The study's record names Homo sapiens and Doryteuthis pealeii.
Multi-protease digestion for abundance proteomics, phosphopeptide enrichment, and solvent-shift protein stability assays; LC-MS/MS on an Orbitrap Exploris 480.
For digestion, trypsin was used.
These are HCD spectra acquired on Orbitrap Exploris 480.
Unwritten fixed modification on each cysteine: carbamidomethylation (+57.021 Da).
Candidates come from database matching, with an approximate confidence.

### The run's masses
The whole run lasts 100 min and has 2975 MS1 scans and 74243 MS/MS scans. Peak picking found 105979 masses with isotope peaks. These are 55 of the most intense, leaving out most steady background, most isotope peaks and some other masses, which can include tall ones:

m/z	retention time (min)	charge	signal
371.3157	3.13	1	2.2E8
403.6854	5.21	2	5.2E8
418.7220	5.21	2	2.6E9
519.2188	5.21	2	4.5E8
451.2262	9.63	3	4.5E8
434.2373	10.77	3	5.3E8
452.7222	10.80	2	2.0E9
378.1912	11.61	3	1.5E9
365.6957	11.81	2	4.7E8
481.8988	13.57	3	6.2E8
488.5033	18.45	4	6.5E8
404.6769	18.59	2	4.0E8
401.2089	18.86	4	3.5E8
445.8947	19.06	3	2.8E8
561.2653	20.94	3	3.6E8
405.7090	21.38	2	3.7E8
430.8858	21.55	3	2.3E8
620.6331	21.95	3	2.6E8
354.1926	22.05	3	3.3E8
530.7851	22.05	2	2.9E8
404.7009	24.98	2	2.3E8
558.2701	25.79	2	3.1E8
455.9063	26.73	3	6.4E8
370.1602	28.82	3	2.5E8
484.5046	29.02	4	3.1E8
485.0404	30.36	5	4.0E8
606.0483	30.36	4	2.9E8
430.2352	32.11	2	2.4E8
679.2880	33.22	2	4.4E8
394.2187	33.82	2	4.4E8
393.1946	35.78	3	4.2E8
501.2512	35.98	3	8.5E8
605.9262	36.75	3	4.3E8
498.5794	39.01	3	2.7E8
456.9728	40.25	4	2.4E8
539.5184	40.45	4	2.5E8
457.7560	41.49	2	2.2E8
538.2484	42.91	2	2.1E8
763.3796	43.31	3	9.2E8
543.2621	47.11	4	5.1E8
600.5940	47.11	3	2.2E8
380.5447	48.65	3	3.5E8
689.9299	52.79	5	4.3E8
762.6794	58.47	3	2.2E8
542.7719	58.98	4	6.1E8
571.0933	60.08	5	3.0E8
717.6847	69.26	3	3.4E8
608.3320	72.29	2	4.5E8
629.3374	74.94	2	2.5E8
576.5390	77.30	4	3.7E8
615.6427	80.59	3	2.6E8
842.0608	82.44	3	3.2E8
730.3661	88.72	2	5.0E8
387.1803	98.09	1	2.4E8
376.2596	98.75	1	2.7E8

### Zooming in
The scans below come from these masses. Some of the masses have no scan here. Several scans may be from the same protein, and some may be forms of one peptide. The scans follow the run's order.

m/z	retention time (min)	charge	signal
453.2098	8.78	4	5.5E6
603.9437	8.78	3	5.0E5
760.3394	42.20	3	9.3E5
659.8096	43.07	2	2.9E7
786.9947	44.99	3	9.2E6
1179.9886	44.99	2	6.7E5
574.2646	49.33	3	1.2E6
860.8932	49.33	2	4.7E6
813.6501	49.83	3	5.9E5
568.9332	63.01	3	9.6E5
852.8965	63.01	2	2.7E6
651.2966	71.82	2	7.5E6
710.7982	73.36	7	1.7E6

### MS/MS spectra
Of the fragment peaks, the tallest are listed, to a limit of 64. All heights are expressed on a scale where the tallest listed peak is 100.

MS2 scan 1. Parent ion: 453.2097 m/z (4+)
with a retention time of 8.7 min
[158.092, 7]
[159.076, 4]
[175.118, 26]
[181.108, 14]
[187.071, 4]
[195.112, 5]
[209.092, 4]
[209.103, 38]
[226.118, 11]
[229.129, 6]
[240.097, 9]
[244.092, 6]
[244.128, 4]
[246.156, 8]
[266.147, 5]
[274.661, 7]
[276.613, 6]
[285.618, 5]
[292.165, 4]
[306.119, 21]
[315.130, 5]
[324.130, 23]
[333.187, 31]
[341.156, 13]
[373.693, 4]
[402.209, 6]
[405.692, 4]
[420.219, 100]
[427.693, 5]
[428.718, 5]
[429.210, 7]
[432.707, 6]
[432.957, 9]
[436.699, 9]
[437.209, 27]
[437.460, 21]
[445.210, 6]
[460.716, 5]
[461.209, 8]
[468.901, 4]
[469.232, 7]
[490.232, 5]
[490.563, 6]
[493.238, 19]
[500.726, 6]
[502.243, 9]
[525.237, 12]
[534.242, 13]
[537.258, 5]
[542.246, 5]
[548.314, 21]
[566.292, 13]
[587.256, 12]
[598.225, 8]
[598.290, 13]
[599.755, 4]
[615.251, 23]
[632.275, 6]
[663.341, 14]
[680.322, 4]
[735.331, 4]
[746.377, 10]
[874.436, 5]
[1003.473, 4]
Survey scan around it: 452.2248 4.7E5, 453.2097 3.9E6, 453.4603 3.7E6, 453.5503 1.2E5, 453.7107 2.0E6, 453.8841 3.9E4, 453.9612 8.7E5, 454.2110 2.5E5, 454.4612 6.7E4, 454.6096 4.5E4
Peaks accounted for: 175.118 y1 | 246.156 y2 | 333.187 y3 | 420.219 y4 | 548.314 y5 | 274.661 y5²⁺ | 663.341 y6 | 405.692 y7²⁺ | 534.242 y9²⁺ | 598.290 y10²⁺ | 209.103 b2 | 324.130 b3 | 615.251 b5 | 436.699 b7²⁺ | 500.726 b8²⁺ | 158.092 y1-NH3 | 229.129 y2-NH3 | 402.209 y4-H2O | 266.147 y5-NH3²⁺ | 746.377 y7-CH4SO | 373.693 y7-CH4SO²⁺ | 874.436 y8-CH4SO | 460.716 y8-H2O²⁺ | 461.209 y8-NH3²⁺ | 1003.473 y9-CH4SO | 502.243 y9-CH4SO²⁺ | 525.237 y9-H2O²⁺ | 566.292 y10-CH4SO²⁺ | 735.331 y12-NH3²⁺ | 306.119 b3-H2O | 598.225 b5-NH3 | 427.693 b7-H2O²⁺ | 181.108 a2 | 587.256 a5 | 437.209 precursor-CH4SO⁴⁺ | 159.076 internal SA | 187.071 internal AD | 244.092 internal DQ | 244.128 internal DK | 292.165 internal YK | 315.130 internal ADQ | 437.460 precursor-CH4SO⁴⁺ isotope
Assignment: HADQYKEQM[+15.9949]DKSSAR (almost certain)
From: Non-muscle myosin II heavy chain (Q8SWQ7, Doryteuthis pealeii)

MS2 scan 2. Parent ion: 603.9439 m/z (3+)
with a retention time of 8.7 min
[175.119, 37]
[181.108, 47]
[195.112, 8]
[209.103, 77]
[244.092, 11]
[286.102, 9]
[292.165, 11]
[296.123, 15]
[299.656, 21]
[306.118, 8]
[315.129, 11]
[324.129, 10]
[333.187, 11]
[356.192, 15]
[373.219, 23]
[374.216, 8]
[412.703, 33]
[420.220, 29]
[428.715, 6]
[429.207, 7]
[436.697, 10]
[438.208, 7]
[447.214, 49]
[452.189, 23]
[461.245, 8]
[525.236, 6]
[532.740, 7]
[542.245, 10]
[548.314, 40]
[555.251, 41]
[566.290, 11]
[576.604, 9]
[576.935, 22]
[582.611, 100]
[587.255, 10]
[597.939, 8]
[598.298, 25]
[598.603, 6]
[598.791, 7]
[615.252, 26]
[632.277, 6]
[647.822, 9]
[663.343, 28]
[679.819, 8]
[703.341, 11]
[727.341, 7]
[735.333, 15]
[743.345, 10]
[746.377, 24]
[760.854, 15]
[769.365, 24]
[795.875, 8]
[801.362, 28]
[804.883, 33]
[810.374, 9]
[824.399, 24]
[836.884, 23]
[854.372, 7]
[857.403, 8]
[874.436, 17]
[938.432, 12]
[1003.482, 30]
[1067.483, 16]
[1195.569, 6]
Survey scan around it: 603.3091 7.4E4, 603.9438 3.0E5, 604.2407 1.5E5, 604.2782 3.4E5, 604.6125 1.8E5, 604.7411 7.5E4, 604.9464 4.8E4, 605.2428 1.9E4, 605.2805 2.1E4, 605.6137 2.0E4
The same neutral mass as scan 1, at another charge and at about the same time. The peaks in common include scan 1's b3, b5, b7²⁺, y1, y3, y4, y5 and y6.
Peaks accounted for: 175.119 y1 | 333.187 y3 | 420.220 y4 | 548.314 y5 | 663.343 y6 | 810.374 y7 | 938.432 y8 | 1067.483 y9 | 1195.569 y10 | 679.819 y11²⁺ | 801.362 y13²⁺ | 836.884 y14²⁺ | 209.103 b2 | 324.129 b3 | 452.189 b4 | 615.252 b5 | 743.345 b6 | 436.697 b7²⁺ | 746.377 y7-CH4SO | 874.436 y8-CH4SO | 1003.482 y9-CH4SO | 525.236 y9-H2O²⁺ | 647.822 y11-CH4SO²⁺ | 735.333 y12-NH3²⁺ | 769.365 y13-CH4SO²⁺ | 804.883 y14-CH4SO²⁺ | 306.118 b3-H2O | 854.372 b7-H2O | 181.108 a2 | 587.255 a5 | 582.611 precursor-CH4SO³⁺ | 597.939 precursor-H2O³⁺ | 244.092 internal DQ | 292.165 internal YK | 315.129 internal ADQ
Assignment: HADQYKEQM[+15.9949]DKSSAR (almost certain)
From: Non-muscle myosin II heavy chain (Q8SWQ7, Doryteuthis pealeii)

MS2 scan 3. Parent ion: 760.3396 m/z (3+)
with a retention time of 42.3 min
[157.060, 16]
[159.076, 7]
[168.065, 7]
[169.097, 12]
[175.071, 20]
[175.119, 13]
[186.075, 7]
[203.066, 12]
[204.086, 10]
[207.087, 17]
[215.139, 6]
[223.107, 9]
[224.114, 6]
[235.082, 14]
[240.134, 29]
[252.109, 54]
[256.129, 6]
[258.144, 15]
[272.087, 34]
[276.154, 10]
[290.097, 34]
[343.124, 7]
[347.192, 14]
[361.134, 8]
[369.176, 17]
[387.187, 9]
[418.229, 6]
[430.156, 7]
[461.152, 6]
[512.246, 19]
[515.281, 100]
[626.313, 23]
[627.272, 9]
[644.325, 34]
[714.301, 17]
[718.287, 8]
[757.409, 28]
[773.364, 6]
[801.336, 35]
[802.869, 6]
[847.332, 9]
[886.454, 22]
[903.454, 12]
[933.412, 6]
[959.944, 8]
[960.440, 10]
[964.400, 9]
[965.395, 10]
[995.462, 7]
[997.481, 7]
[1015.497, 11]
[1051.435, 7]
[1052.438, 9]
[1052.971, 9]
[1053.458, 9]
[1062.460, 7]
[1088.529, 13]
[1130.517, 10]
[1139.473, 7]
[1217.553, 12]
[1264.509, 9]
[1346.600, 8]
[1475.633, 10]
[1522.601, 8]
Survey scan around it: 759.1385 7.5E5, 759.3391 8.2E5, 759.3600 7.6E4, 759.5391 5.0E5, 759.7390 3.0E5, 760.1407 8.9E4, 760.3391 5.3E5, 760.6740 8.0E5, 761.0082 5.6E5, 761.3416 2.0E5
Peaks accounted for: 276.154 y2 | 347.192 y3 | 418.229 y4 | 515.281 y5 | 258.144 y5²⁺ | 644.325 y6 | 757.409 y7 | 886.454 y8 | 1015.497 y9 | 1130.517 y10 | 1217.553 y11 | 1346.600 y12 | 1475.633 y13 | 959.944 y17²⁺ | 995.462 y18²⁺ | 1052.971 y19²⁺ | 175.071 b2 | 290.097 b3 | 361.134 b4 | 933.412 b9 | 1062.460 b10 | 1264.509 b12 | 1522.601 b14 | 626.313 y6-H2O | 997.481 y9-H2O | 157.060 b2-H2O | 272.087 b3-H2O | 343.124 b4-H2O | 430.156 b5-H2O | 159.076 internal AS | 169.097 internal PA | 203.066 internal SD | 240.134 internal PAA | 369.176 internal EPAA | 387.187 internal EKE | 461.152 internal EESD | 960.440 y17²⁺ isotope
Assignment: SSDASVEKEESDEEIEPAAEK (almost certain)
From: Non-muscle myosin II heavy chain (Q8SWQ7, Doryteuthis pealeii)

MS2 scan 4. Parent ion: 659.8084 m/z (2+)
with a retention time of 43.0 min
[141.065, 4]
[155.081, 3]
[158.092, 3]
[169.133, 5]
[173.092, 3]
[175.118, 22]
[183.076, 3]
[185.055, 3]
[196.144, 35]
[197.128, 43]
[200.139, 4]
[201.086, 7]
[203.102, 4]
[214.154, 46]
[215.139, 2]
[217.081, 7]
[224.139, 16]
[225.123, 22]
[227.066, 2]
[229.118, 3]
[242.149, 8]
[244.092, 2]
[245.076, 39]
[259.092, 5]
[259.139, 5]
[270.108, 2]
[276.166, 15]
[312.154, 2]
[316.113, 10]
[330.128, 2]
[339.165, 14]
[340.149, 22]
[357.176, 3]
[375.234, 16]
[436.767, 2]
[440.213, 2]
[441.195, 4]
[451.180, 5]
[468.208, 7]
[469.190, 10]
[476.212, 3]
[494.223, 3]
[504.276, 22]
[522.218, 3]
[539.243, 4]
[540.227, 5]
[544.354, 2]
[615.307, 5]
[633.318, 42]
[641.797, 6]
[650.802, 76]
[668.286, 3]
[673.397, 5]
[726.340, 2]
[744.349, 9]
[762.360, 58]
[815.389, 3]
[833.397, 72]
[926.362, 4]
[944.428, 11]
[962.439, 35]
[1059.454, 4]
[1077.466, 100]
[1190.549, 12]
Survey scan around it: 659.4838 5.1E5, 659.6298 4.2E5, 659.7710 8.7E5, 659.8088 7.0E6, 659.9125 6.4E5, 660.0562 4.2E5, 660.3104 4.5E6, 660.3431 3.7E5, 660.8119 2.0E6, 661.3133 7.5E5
Peaks accounted for: 175.118 y1 | 276.166 y2 | 375.234 y3 | 504.276 y4 | 633.318 y5 | 762.360 y6 | 833.397 y7 | 962.439 y8 | 1077.466 y9 | 1190.549 y10 | 242.149 b2 | 357.176 b3 | 158.092 y1-NH3 | 259.139 y2-NH3 | 615.307 y5-H2O | 744.349 y6-H2O | 815.389 y7-H2O | 944.428 y8-H2O | 1059.454 y9-H2O | 224.139 b2-H2O | 225.123 b2-NH3 | 339.165 b3-H2O | 340.149 b3-NH3 | 468.208 b4-H2O | 469.190 b4-NH3 | 540.227 b5-NH3 | 668.286 b6-H2O | 926.362 b8-H2O | 214.154 a2 | 650.802 precursor-H2O²⁺ | 173.092 internal EA-CO | 183.076 internal EA-H2O | 201.086 internal EA | 217.081 internal DE-CO | 227.066 internal DE-H2O | 229.118 internal LD | 245.076 internal DE | 259.092 internal EE | 316.113 internal DEA | 330.128 internal EAE
Assignment: QLDEAEEEVTR (almost certain)
From: Non-muscle myosin II heavy chain (Q8SWQ7, Doryteuthis pealeii)

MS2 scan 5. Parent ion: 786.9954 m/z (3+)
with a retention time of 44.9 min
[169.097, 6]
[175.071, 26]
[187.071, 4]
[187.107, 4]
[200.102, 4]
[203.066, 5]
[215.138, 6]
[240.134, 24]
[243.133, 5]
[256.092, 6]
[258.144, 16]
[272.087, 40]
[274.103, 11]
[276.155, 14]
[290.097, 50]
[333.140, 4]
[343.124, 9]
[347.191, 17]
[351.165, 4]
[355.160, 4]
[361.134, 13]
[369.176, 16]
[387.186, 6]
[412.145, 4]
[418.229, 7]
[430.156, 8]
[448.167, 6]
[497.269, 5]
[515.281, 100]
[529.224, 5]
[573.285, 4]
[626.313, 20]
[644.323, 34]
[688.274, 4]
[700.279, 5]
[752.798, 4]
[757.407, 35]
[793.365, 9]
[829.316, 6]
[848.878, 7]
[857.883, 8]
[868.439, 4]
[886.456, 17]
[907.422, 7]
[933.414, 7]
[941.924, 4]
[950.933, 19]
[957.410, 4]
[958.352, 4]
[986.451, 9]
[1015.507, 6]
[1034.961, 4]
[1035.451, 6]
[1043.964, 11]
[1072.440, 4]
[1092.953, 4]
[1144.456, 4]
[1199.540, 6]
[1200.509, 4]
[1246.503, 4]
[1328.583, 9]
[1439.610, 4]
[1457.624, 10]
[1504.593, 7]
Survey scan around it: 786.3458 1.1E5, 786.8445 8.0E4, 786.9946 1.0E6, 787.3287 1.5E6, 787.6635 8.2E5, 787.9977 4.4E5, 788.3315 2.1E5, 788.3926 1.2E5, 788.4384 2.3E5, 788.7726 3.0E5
Relative to scan 3, this peptide measures about 79.97 Da heavier. Recurring here: scan 3's y2, y3, y4, y5, y5²⁺, y6, y7 and y8. Shifted by that mass, divided by the ion's charge: that scan's y19²⁺ to 1092.953.
Peaks accounted for: 276.155 y2 | 347.191 y3 | 418.229 y4 | 515.281 y5 | 258.144 y5²⁺ | 644.323 y6 | 757.407 y7 | 886.456 y8 | 1092.953 y19²⁺ | 175.071 b2 | 290.097 b3 | 361.134 b4 | 448.167 b5 | 933.414 b9 | 497.269 y5-H2O | 626.313 y6-H2O | 868.439 y8-H2O | 1199.540 y11-H3PO4 | 1328.583 y12-H3PO4 | 1457.624 y13-H3PO4 | 793.365 y14-H3PO4²⁺ | 857.883 y15-H3PO4²⁺ | 907.422 y16-H3PO4²⁺ | 950.933 y17-H3PO4²⁺ | 986.451 y18-H3PO4²⁺ | 1043.964 y19-H3PO4²⁺ | 272.087 b3-H2O | 343.124 b4-H2O | 430.156 b5-H2O | 529.224 b6-H2O | 1246.503 b12-H3PO4 | 688.274 b13-H3PO4²⁺ | 1504.593 b14-H3PO4 | 752.798 b14-H3PO4²⁺ | 333.140 a4 | 169.097 internal PA | 187.071 internal DA | 187.107 internal SV | 203.066 internal SD | 215.138 internal EI-CO | 240.134 internal PAA | 243.133 internal EI | 256.092 internal SDA-H2O | 274.103 internal SDA | 369.176 internal EPAA | 387.186 internal EKE
Assignment: SSDASVEKEES[+79.9663]DEEIEPAAEK (almost certain)
From: Non-muscle myosin II heavy chain (Q8SWQ7, Doryteuthis pealeii)

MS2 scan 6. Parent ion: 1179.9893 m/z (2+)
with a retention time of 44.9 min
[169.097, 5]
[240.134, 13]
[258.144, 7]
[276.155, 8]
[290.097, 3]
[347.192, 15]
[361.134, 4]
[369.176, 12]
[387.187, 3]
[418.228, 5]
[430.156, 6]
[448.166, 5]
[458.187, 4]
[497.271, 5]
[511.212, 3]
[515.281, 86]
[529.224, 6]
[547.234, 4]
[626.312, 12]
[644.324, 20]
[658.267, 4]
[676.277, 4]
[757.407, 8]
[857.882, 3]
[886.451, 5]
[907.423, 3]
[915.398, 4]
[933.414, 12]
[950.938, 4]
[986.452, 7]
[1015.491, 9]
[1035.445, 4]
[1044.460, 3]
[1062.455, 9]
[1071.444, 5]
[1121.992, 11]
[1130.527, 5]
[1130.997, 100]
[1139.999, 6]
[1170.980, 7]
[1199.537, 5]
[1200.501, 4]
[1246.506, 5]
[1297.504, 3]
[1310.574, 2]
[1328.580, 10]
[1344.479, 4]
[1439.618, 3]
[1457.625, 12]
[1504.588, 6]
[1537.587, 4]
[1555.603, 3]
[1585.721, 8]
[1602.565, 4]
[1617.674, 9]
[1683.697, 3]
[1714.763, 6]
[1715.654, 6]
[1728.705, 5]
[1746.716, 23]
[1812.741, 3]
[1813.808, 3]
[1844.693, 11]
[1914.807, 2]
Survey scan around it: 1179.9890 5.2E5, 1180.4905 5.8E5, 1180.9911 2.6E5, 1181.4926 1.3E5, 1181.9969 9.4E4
The same neutral mass as scan 5, at another charge and at about the same time. The peaks in common include scan 5's b9, y2, y3, y4, y5, y6, y7 and y8.
Peaks accounted for: 276.155 y2 | 347.192 y3 | 418.228 y4 | 515.281 y5 | 644.324 y6 | 757.407 y7 | 886.451 y8 | 1015.491 y9 | 1130.527 y10 | 1555.603 y13 | 1683.697 y14 | 1812.741 y15 | 1035.445 y18²⁺ | 290.097 b3 | 361.134 b4 | 448.166 b5 | 547.234 b6 | 676.277 b7 | 933.414 b9 | 1062.455 b10 | 1344.479 b12 | 1602.565 b14 | 1715.654 b15 | 1844.693 b16 | 258.144 y2-H2O | 497.271 y5-H2O | 626.312 y6-H2O | 1199.537 y11-H3PO4 | 1328.580 y12-H3PO4 | 1457.625 y13-H3PO4 | 1537.587 y13-H2O | 1585.721 y14-H3PO4 | 1714.763 y15-H3PO4 | 857.882 y15-H3PO4²⁺ | 907.423 y16-H3PO4²⁺ | 950.938 y17-H3PO4²⁺ | 986.452 y18-H3PO4²⁺ | 430.156 b5-H2O | 529.224 b6-H2O | 658.267 b7-H2O | 915.398 b9-H2O | 1246.506 b12-H3PO4 | 1504.588 b14-H3PO4 | 1617.674 b15-H3PO4 | 1746.716 b16-H3PO4 | 1914.807 b18-H3PO4 | 1130.997 precursor-H3PO4²⁺ | 1170.980 precursor-H2O²⁺ | 169.097 internal PA | 240.134 internal PAA | 369.176 internal EPAA | 387.187 internal EKE
Assignment: SSDASVEKEES[+79.9663]DEEIEPAAEK (almost certain)
From: Non-muscle myosin II heavy chain (Q8SWQ7, Doryteuthis pealeii)

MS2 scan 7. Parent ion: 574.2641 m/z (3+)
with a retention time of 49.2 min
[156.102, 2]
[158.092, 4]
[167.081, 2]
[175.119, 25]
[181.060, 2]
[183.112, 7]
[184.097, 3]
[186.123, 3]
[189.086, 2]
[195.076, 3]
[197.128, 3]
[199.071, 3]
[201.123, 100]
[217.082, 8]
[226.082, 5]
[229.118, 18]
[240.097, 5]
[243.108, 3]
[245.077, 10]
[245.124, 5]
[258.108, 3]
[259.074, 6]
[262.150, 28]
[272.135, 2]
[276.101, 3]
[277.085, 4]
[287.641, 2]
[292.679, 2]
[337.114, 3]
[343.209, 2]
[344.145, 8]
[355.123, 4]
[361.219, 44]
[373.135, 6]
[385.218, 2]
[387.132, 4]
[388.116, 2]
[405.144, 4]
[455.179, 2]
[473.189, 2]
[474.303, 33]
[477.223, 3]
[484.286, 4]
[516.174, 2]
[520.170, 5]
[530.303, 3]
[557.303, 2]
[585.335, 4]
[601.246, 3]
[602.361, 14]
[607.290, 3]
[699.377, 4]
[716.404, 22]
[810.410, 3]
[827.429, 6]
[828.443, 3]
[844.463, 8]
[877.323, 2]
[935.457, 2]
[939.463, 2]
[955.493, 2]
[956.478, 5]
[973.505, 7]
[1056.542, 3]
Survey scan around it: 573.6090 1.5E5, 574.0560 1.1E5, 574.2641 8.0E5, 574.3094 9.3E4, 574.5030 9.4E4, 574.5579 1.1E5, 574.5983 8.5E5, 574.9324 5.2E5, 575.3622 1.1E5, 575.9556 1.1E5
Peaks accounted for: 175.119 y1 | 262.150 y2 | 361.219 y3 | 474.303 y4 | 602.361 y5 | 716.404 y6 | 844.463 y7 | 973.505 y8 | 229.118 b2 | 344.145 b3 | 473.189 b4 | 601.246 b5 | 877.323 b7 | 158.092 y1-NH3 | 245.124 y2-NH3 | 343.209 y3-H2O | 585.335 y5-NH3 | 292.679 y5-H2O²⁺ | 699.377 y6-NH3 | 827.429 y7-NH3 | 955.493 y8-H2O | 956.478 y8-NH3 | 1056.542 y9-CH4SO | 455.179 b4-H2O | 201.123 a2 | 217.082 internal DE-CO | 240.097 internal EQ-H2O | 243.108 internal QN | 245.077 internal DE | 258.108 internal EQ | 259.074 internal M[+15.9949]E-H2O | 276.101 internal QM[+15.9949] | 277.085 internal M[+15.9949]E | 355.123 internal DEQ-H2O | 373.135 internal DEQ | 387.132 internal EQM[+15.9949]-H2O | 405.144 internal EQM[+15.9949] | 520.170 internal DEQM[+15.9949]
Assignment: DLDEQM[+15.9949]EQNQIVSR (almost certain)
From: Non-muscle myosin II heavy chain (Q8SWQ7, Doryteuthis pealeii)

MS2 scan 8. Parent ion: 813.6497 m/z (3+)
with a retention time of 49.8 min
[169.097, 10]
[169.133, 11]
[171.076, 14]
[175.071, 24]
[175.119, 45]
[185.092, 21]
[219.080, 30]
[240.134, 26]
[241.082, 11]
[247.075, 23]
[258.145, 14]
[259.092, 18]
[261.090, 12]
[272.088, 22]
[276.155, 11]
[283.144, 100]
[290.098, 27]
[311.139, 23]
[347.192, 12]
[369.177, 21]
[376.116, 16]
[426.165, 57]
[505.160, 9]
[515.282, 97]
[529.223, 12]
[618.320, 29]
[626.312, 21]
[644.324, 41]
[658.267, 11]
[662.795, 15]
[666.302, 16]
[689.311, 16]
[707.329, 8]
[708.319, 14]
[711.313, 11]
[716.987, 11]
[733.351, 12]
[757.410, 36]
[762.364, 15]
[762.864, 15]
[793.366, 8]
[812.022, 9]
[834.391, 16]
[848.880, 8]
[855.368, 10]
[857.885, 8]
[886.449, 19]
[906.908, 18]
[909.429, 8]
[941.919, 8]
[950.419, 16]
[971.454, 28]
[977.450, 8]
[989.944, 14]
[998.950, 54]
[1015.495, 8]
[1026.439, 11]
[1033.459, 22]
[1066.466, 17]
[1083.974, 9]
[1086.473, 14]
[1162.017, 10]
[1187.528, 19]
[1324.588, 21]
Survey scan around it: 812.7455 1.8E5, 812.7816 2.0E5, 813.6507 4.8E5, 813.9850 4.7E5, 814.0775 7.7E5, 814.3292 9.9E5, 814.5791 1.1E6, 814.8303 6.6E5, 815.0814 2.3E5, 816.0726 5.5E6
Relative to scan 5, the neutral mass is about 79.96 Da heavier. Shared peaks include scan 5's b3, y2, y3, y5, y5²⁺, y6, y7 and y8.
Peaks accounted for: 276.155 y2 | 347.192 y3 | 515.282 y5 | 258.145 y5²⁺ | 644.324 y6 | 757.410 y7 | 886.449 y8 | 1015.495 y9 | 175.071 b2 | 290.098 b3 | 626.312 y6-H2O | 793.366 y14-H3PO4²⁺ | 857.885 y15-H3PO4²⁺ | 1026.439 y18-H3PO4²⁺ | 272.088 b3-H2O | 529.223 b6-H3PO4 | 658.267 b7-H3PO4 | 240.134 internal PAA | 369.177 internal EPAA
Assignment: SSDAS[+79.9663]VEKEES[+79.9663]DEEIEPAAEK (almost certain)
From: Non-muscle myosin II heavy chain (Q8SWQ7, Doryteuthis pealeii)

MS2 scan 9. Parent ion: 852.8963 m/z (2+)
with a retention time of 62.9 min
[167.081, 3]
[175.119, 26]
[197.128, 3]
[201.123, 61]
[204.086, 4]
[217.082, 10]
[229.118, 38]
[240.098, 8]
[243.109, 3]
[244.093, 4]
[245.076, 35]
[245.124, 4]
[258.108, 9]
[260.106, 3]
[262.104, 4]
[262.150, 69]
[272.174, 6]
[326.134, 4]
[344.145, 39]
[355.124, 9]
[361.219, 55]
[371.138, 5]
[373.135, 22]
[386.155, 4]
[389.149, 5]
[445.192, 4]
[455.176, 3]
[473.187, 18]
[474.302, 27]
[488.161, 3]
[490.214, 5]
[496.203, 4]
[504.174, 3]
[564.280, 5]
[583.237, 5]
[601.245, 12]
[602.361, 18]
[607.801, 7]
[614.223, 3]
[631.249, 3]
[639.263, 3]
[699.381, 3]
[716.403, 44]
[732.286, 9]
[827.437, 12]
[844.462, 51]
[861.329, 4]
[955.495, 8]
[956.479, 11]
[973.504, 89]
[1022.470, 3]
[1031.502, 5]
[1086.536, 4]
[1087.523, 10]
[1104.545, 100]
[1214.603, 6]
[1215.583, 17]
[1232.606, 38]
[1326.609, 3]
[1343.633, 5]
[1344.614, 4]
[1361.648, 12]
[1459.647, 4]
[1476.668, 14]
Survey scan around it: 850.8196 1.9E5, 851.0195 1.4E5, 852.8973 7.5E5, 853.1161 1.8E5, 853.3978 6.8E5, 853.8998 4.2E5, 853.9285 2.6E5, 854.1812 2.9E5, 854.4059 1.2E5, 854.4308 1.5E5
Compared with scan 7, this peptide measures about 15.99 Da lighter. Shared peaks include scan 7's y1, y2, y3, y4, y5, y6, y7 and y8. Shifted by that mass: scan 7's b7 to 861.329.
Peaks accounted for: 175.119 y1 | 262.150 y2 | 361.219 y3 | 474.302 y4 | 602.361 y5 | 716.403 y6 | 844.462 y7 | 973.504 y8 | 1104.545 y9 | 1232.606 y10 | 1361.648 y11 | 1476.668 y12 | 229.118 b2 | 344.145 b3 | 473.187 b4 | 601.245 b5 | 732.286 b6 | 861.329 b7 | 245.124 y2-NH3 | 699.381 y6-NH3 | 827.437 y7-NH3 | 955.495 y8-H2O | 956.479 y8-NH3 | 1086.536 y9-H2O | 1087.523 y9-NH3 | 1214.603 y10-H2O | 1215.583 y10-NH3 | 607.801 y10-H2O²⁺ | 1343.633 y11-H2O | 1344.614 y11-NH3 | 1459.647 y12-NH3 | 326.134 b3-H2O | 455.176 b4-H2O | 583.237 b5-H2O | 201.123 a2 | 445.192 a4 | 217.082 internal DE-CO | 240.098 internal EQ-H2O | 243.109 internal QN | 245.076 internal DE | 258.108 internal EQ | 260.106 internal QM | 355.124 internal DEQ-H2O | 371.138 internal EQM-H2O | 373.135 internal DEQ | 389.149 internal EQM | 504.174 internal DEQM
Assignment: DLDEQMEQNQIVSR (almost certain)
From: Non-muscle myosin II heavy chain (Q8SWQ7, Doryteuthis pealeii)

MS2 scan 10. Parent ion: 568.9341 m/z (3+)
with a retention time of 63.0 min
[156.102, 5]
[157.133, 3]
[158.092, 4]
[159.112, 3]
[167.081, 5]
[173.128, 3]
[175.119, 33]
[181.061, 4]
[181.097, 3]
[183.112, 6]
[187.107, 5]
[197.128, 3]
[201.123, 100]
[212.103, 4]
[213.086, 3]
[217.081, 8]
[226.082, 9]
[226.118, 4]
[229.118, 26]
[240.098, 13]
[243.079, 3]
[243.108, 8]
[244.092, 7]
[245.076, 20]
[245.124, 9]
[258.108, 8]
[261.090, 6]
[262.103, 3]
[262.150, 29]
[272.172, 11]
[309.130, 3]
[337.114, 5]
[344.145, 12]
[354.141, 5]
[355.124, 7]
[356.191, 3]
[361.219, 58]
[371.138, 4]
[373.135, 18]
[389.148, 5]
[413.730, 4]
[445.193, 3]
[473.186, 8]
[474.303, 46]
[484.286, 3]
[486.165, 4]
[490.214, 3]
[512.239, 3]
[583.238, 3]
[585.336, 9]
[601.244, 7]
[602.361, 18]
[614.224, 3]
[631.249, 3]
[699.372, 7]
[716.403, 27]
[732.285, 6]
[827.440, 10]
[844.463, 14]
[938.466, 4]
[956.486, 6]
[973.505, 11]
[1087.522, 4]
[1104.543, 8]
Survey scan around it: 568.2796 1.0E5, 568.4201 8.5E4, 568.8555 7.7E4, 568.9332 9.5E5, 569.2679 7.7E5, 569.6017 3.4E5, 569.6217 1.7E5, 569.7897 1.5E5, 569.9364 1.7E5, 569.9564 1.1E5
Same neutral mass as scan 9, in a different charge state and at about the same time. Recurring here: that scan's y2, y3, y4, y5, y6, y7, y8 and y9.
Peaks accounted for: 175.119 y1 | 262.150 y2 | 361.219 y3 | 474.303 y4 | 602.361 y5 | 716.403 y6 | 844.463 y7 | 973.505 y8 | 1104.543 y9 | 229.118 b2 | 344.145 b3 | 473.186 b4 | 601.244 b5 | 732.285 b6 | 158.092 y1-NH3 | 245.124 y2-NH3 | 585.336 y5-NH3 | 699.372 y6-NH3 | 827.440 y7-NH3 | 413.730 y7-H2O²⁺ | 956.486 y8-NH3 | 1087.522 y9-NH3 | 583.238 b5-H2O | 201.123 a2 | 445.193 a4 | 159.112 internal VS-CO | 187.107 internal VS | 217.081 internal DE-CO | 240.098 internal EQ-H2O | 243.079 internal ME-H2O | 243.108 internal QN | 245.076 internal DE | 258.108 internal EQ | 261.090 internal ME | 355.124 internal DEQ-H2O | 356.191 internal NQI | 371.138 internal EQM-H2O | 373.135 internal DEQ | 389.148 internal EQM
Assignment: DLDEQMEQNQIVSR (almost certain)
From: Non-muscle myosin II heavy chain (Q8SWQ7, Doryteuthis pealeii)

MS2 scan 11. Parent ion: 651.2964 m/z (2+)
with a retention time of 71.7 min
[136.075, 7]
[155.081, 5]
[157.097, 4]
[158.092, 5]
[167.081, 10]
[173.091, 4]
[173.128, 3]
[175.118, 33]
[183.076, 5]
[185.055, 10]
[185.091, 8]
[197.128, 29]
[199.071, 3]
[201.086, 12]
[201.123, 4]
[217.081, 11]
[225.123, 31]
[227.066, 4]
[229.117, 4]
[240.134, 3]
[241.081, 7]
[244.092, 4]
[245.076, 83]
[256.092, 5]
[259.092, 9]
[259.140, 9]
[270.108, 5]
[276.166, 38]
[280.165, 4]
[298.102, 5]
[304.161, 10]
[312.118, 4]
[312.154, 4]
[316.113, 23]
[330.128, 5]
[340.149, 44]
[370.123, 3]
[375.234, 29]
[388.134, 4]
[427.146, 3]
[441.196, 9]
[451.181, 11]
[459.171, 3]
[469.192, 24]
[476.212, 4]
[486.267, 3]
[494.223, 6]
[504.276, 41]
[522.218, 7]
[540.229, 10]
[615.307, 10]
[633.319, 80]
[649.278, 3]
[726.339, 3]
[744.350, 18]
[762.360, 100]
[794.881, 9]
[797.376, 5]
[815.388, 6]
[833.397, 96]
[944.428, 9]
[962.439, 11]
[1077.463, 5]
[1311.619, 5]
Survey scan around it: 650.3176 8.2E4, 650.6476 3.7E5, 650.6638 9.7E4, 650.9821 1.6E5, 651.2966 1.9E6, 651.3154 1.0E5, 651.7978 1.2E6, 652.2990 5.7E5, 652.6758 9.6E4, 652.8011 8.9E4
Against scan 4, this peptide measures about 17.02 Da lighter. Recurring here: scan 4's y2, y3, y4, y5, y6, y7, y8 and y9. Moved by the same mass: that scan's b2 to 225.123, b3 to 340.149.
Peaks accounted for: 175.118 y1 | 276.166 y2 | 375.234 y3 | 504.276 y4 | 633.319 y5 | 762.360 y6 | 833.397 y7 | 962.439 y8 | 1077.463 y9 | 225.123 b2 | 340.149 b3 | 469.192 b4 | 540.229 b5 | 158.092 y1-NH3 | 259.140 y2-NH3 | 486.267 y4-H2O | 615.307 y5-H2O | 744.350 y6-H2O | 815.388 y7-H2O | 944.428 y8-H2O | 451.181 b4-H2O | 522.218 b5-H2O | 197.128 a2 | 312.154 a3 | 441.196 a4 | 173.091 internal EA-CO | 173.128 internal VT-CO | 183.076 internal EA-H2O | 201.086 internal EA | 201.123 internal VT | 217.081 internal DE-CO | 227.066 internal DE-H2O | 229.117 internal LD | 241.081 internal EE-H2O | 245.076 internal DE | 259.092 internal EE | 298.102 internal DEA-H2O | 312.118 internal EAE-H2O | 316.113 internal DEA | 330.128 internal EAE | 370.123 internal EEE-H2O | 388.134 internal EEE | 459.171 internal EAEE
Assignment: [-17.0265]-QLDEAEEEVTR (almost certain)
From: Non-muscle myosin II heavy chain (Q8SWQ7, Doryteuthis pealeii)

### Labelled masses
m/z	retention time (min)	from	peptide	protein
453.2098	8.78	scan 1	HADQYKEQM[+15.9949]DKSSAR	Non-muscle myosin II heavy chain (Q8SWQ7)
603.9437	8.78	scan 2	HADQYKEQM[+15.9949]DKSSAR	Non-muscle myosin II heavy chain (Q8SWQ7)
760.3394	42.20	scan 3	SSDASVEKEESDEEIEPAAEK	Non-muscle myosin II heavy chain (Q8SWQ7)
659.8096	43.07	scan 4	QLDEAEEEVTR	Non-muscle myosin II heavy chain (Q8SWQ7)
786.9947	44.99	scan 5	SSDASVEKEES[+79.9663]DEEIEPAAEK	Non-muscle myosin II heavy chain (Q8SWQ7)
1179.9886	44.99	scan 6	SSDASVEKEES[+79.9663]DEEIEPAAEK	Non-muscle myosin II heavy chain (Q8SWQ7)
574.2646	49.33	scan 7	DLDEQM[+15.9949]EQNQIVSR	Non-muscle myosin II heavy chain (Q8SWQ7)
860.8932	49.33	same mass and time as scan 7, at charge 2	DLDEQM[+15.9949]EQNQIVSR	Non-muscle myosin II heavy chain (Q8SWQ7)
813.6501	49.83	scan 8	SSDAS[+79.9663]VEKEES[+79.9663]DEEIEPAAEK	Non-muscle myosin II heavy chain (Q8SWQ7)
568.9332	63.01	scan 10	DLDEQMEQNQIVSR	Non-muscle myosin II heavy chain (Q8SWQ7)
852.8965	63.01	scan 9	DLDEQMEQNQIVSR	Non-muscle myosin II heavy chain (Q8SWQ7)
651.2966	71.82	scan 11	[-17.0265]-QLDEAEEEVTR	Non-muscle myosin II heavy chain (Q8SWQ7)
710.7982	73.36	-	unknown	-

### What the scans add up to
- Scans 1, 2, 3, 4, 5, 6, 7, 8, 9, 10 and 11: 4 peptides of Non-muscle myosin II heavy chain (Q8SWQ7, Doryteuthis pealeii). These scans cover residues 1865-1879, 1886-1896, 1907-1920 and 1944-1964 of its 1964 residues.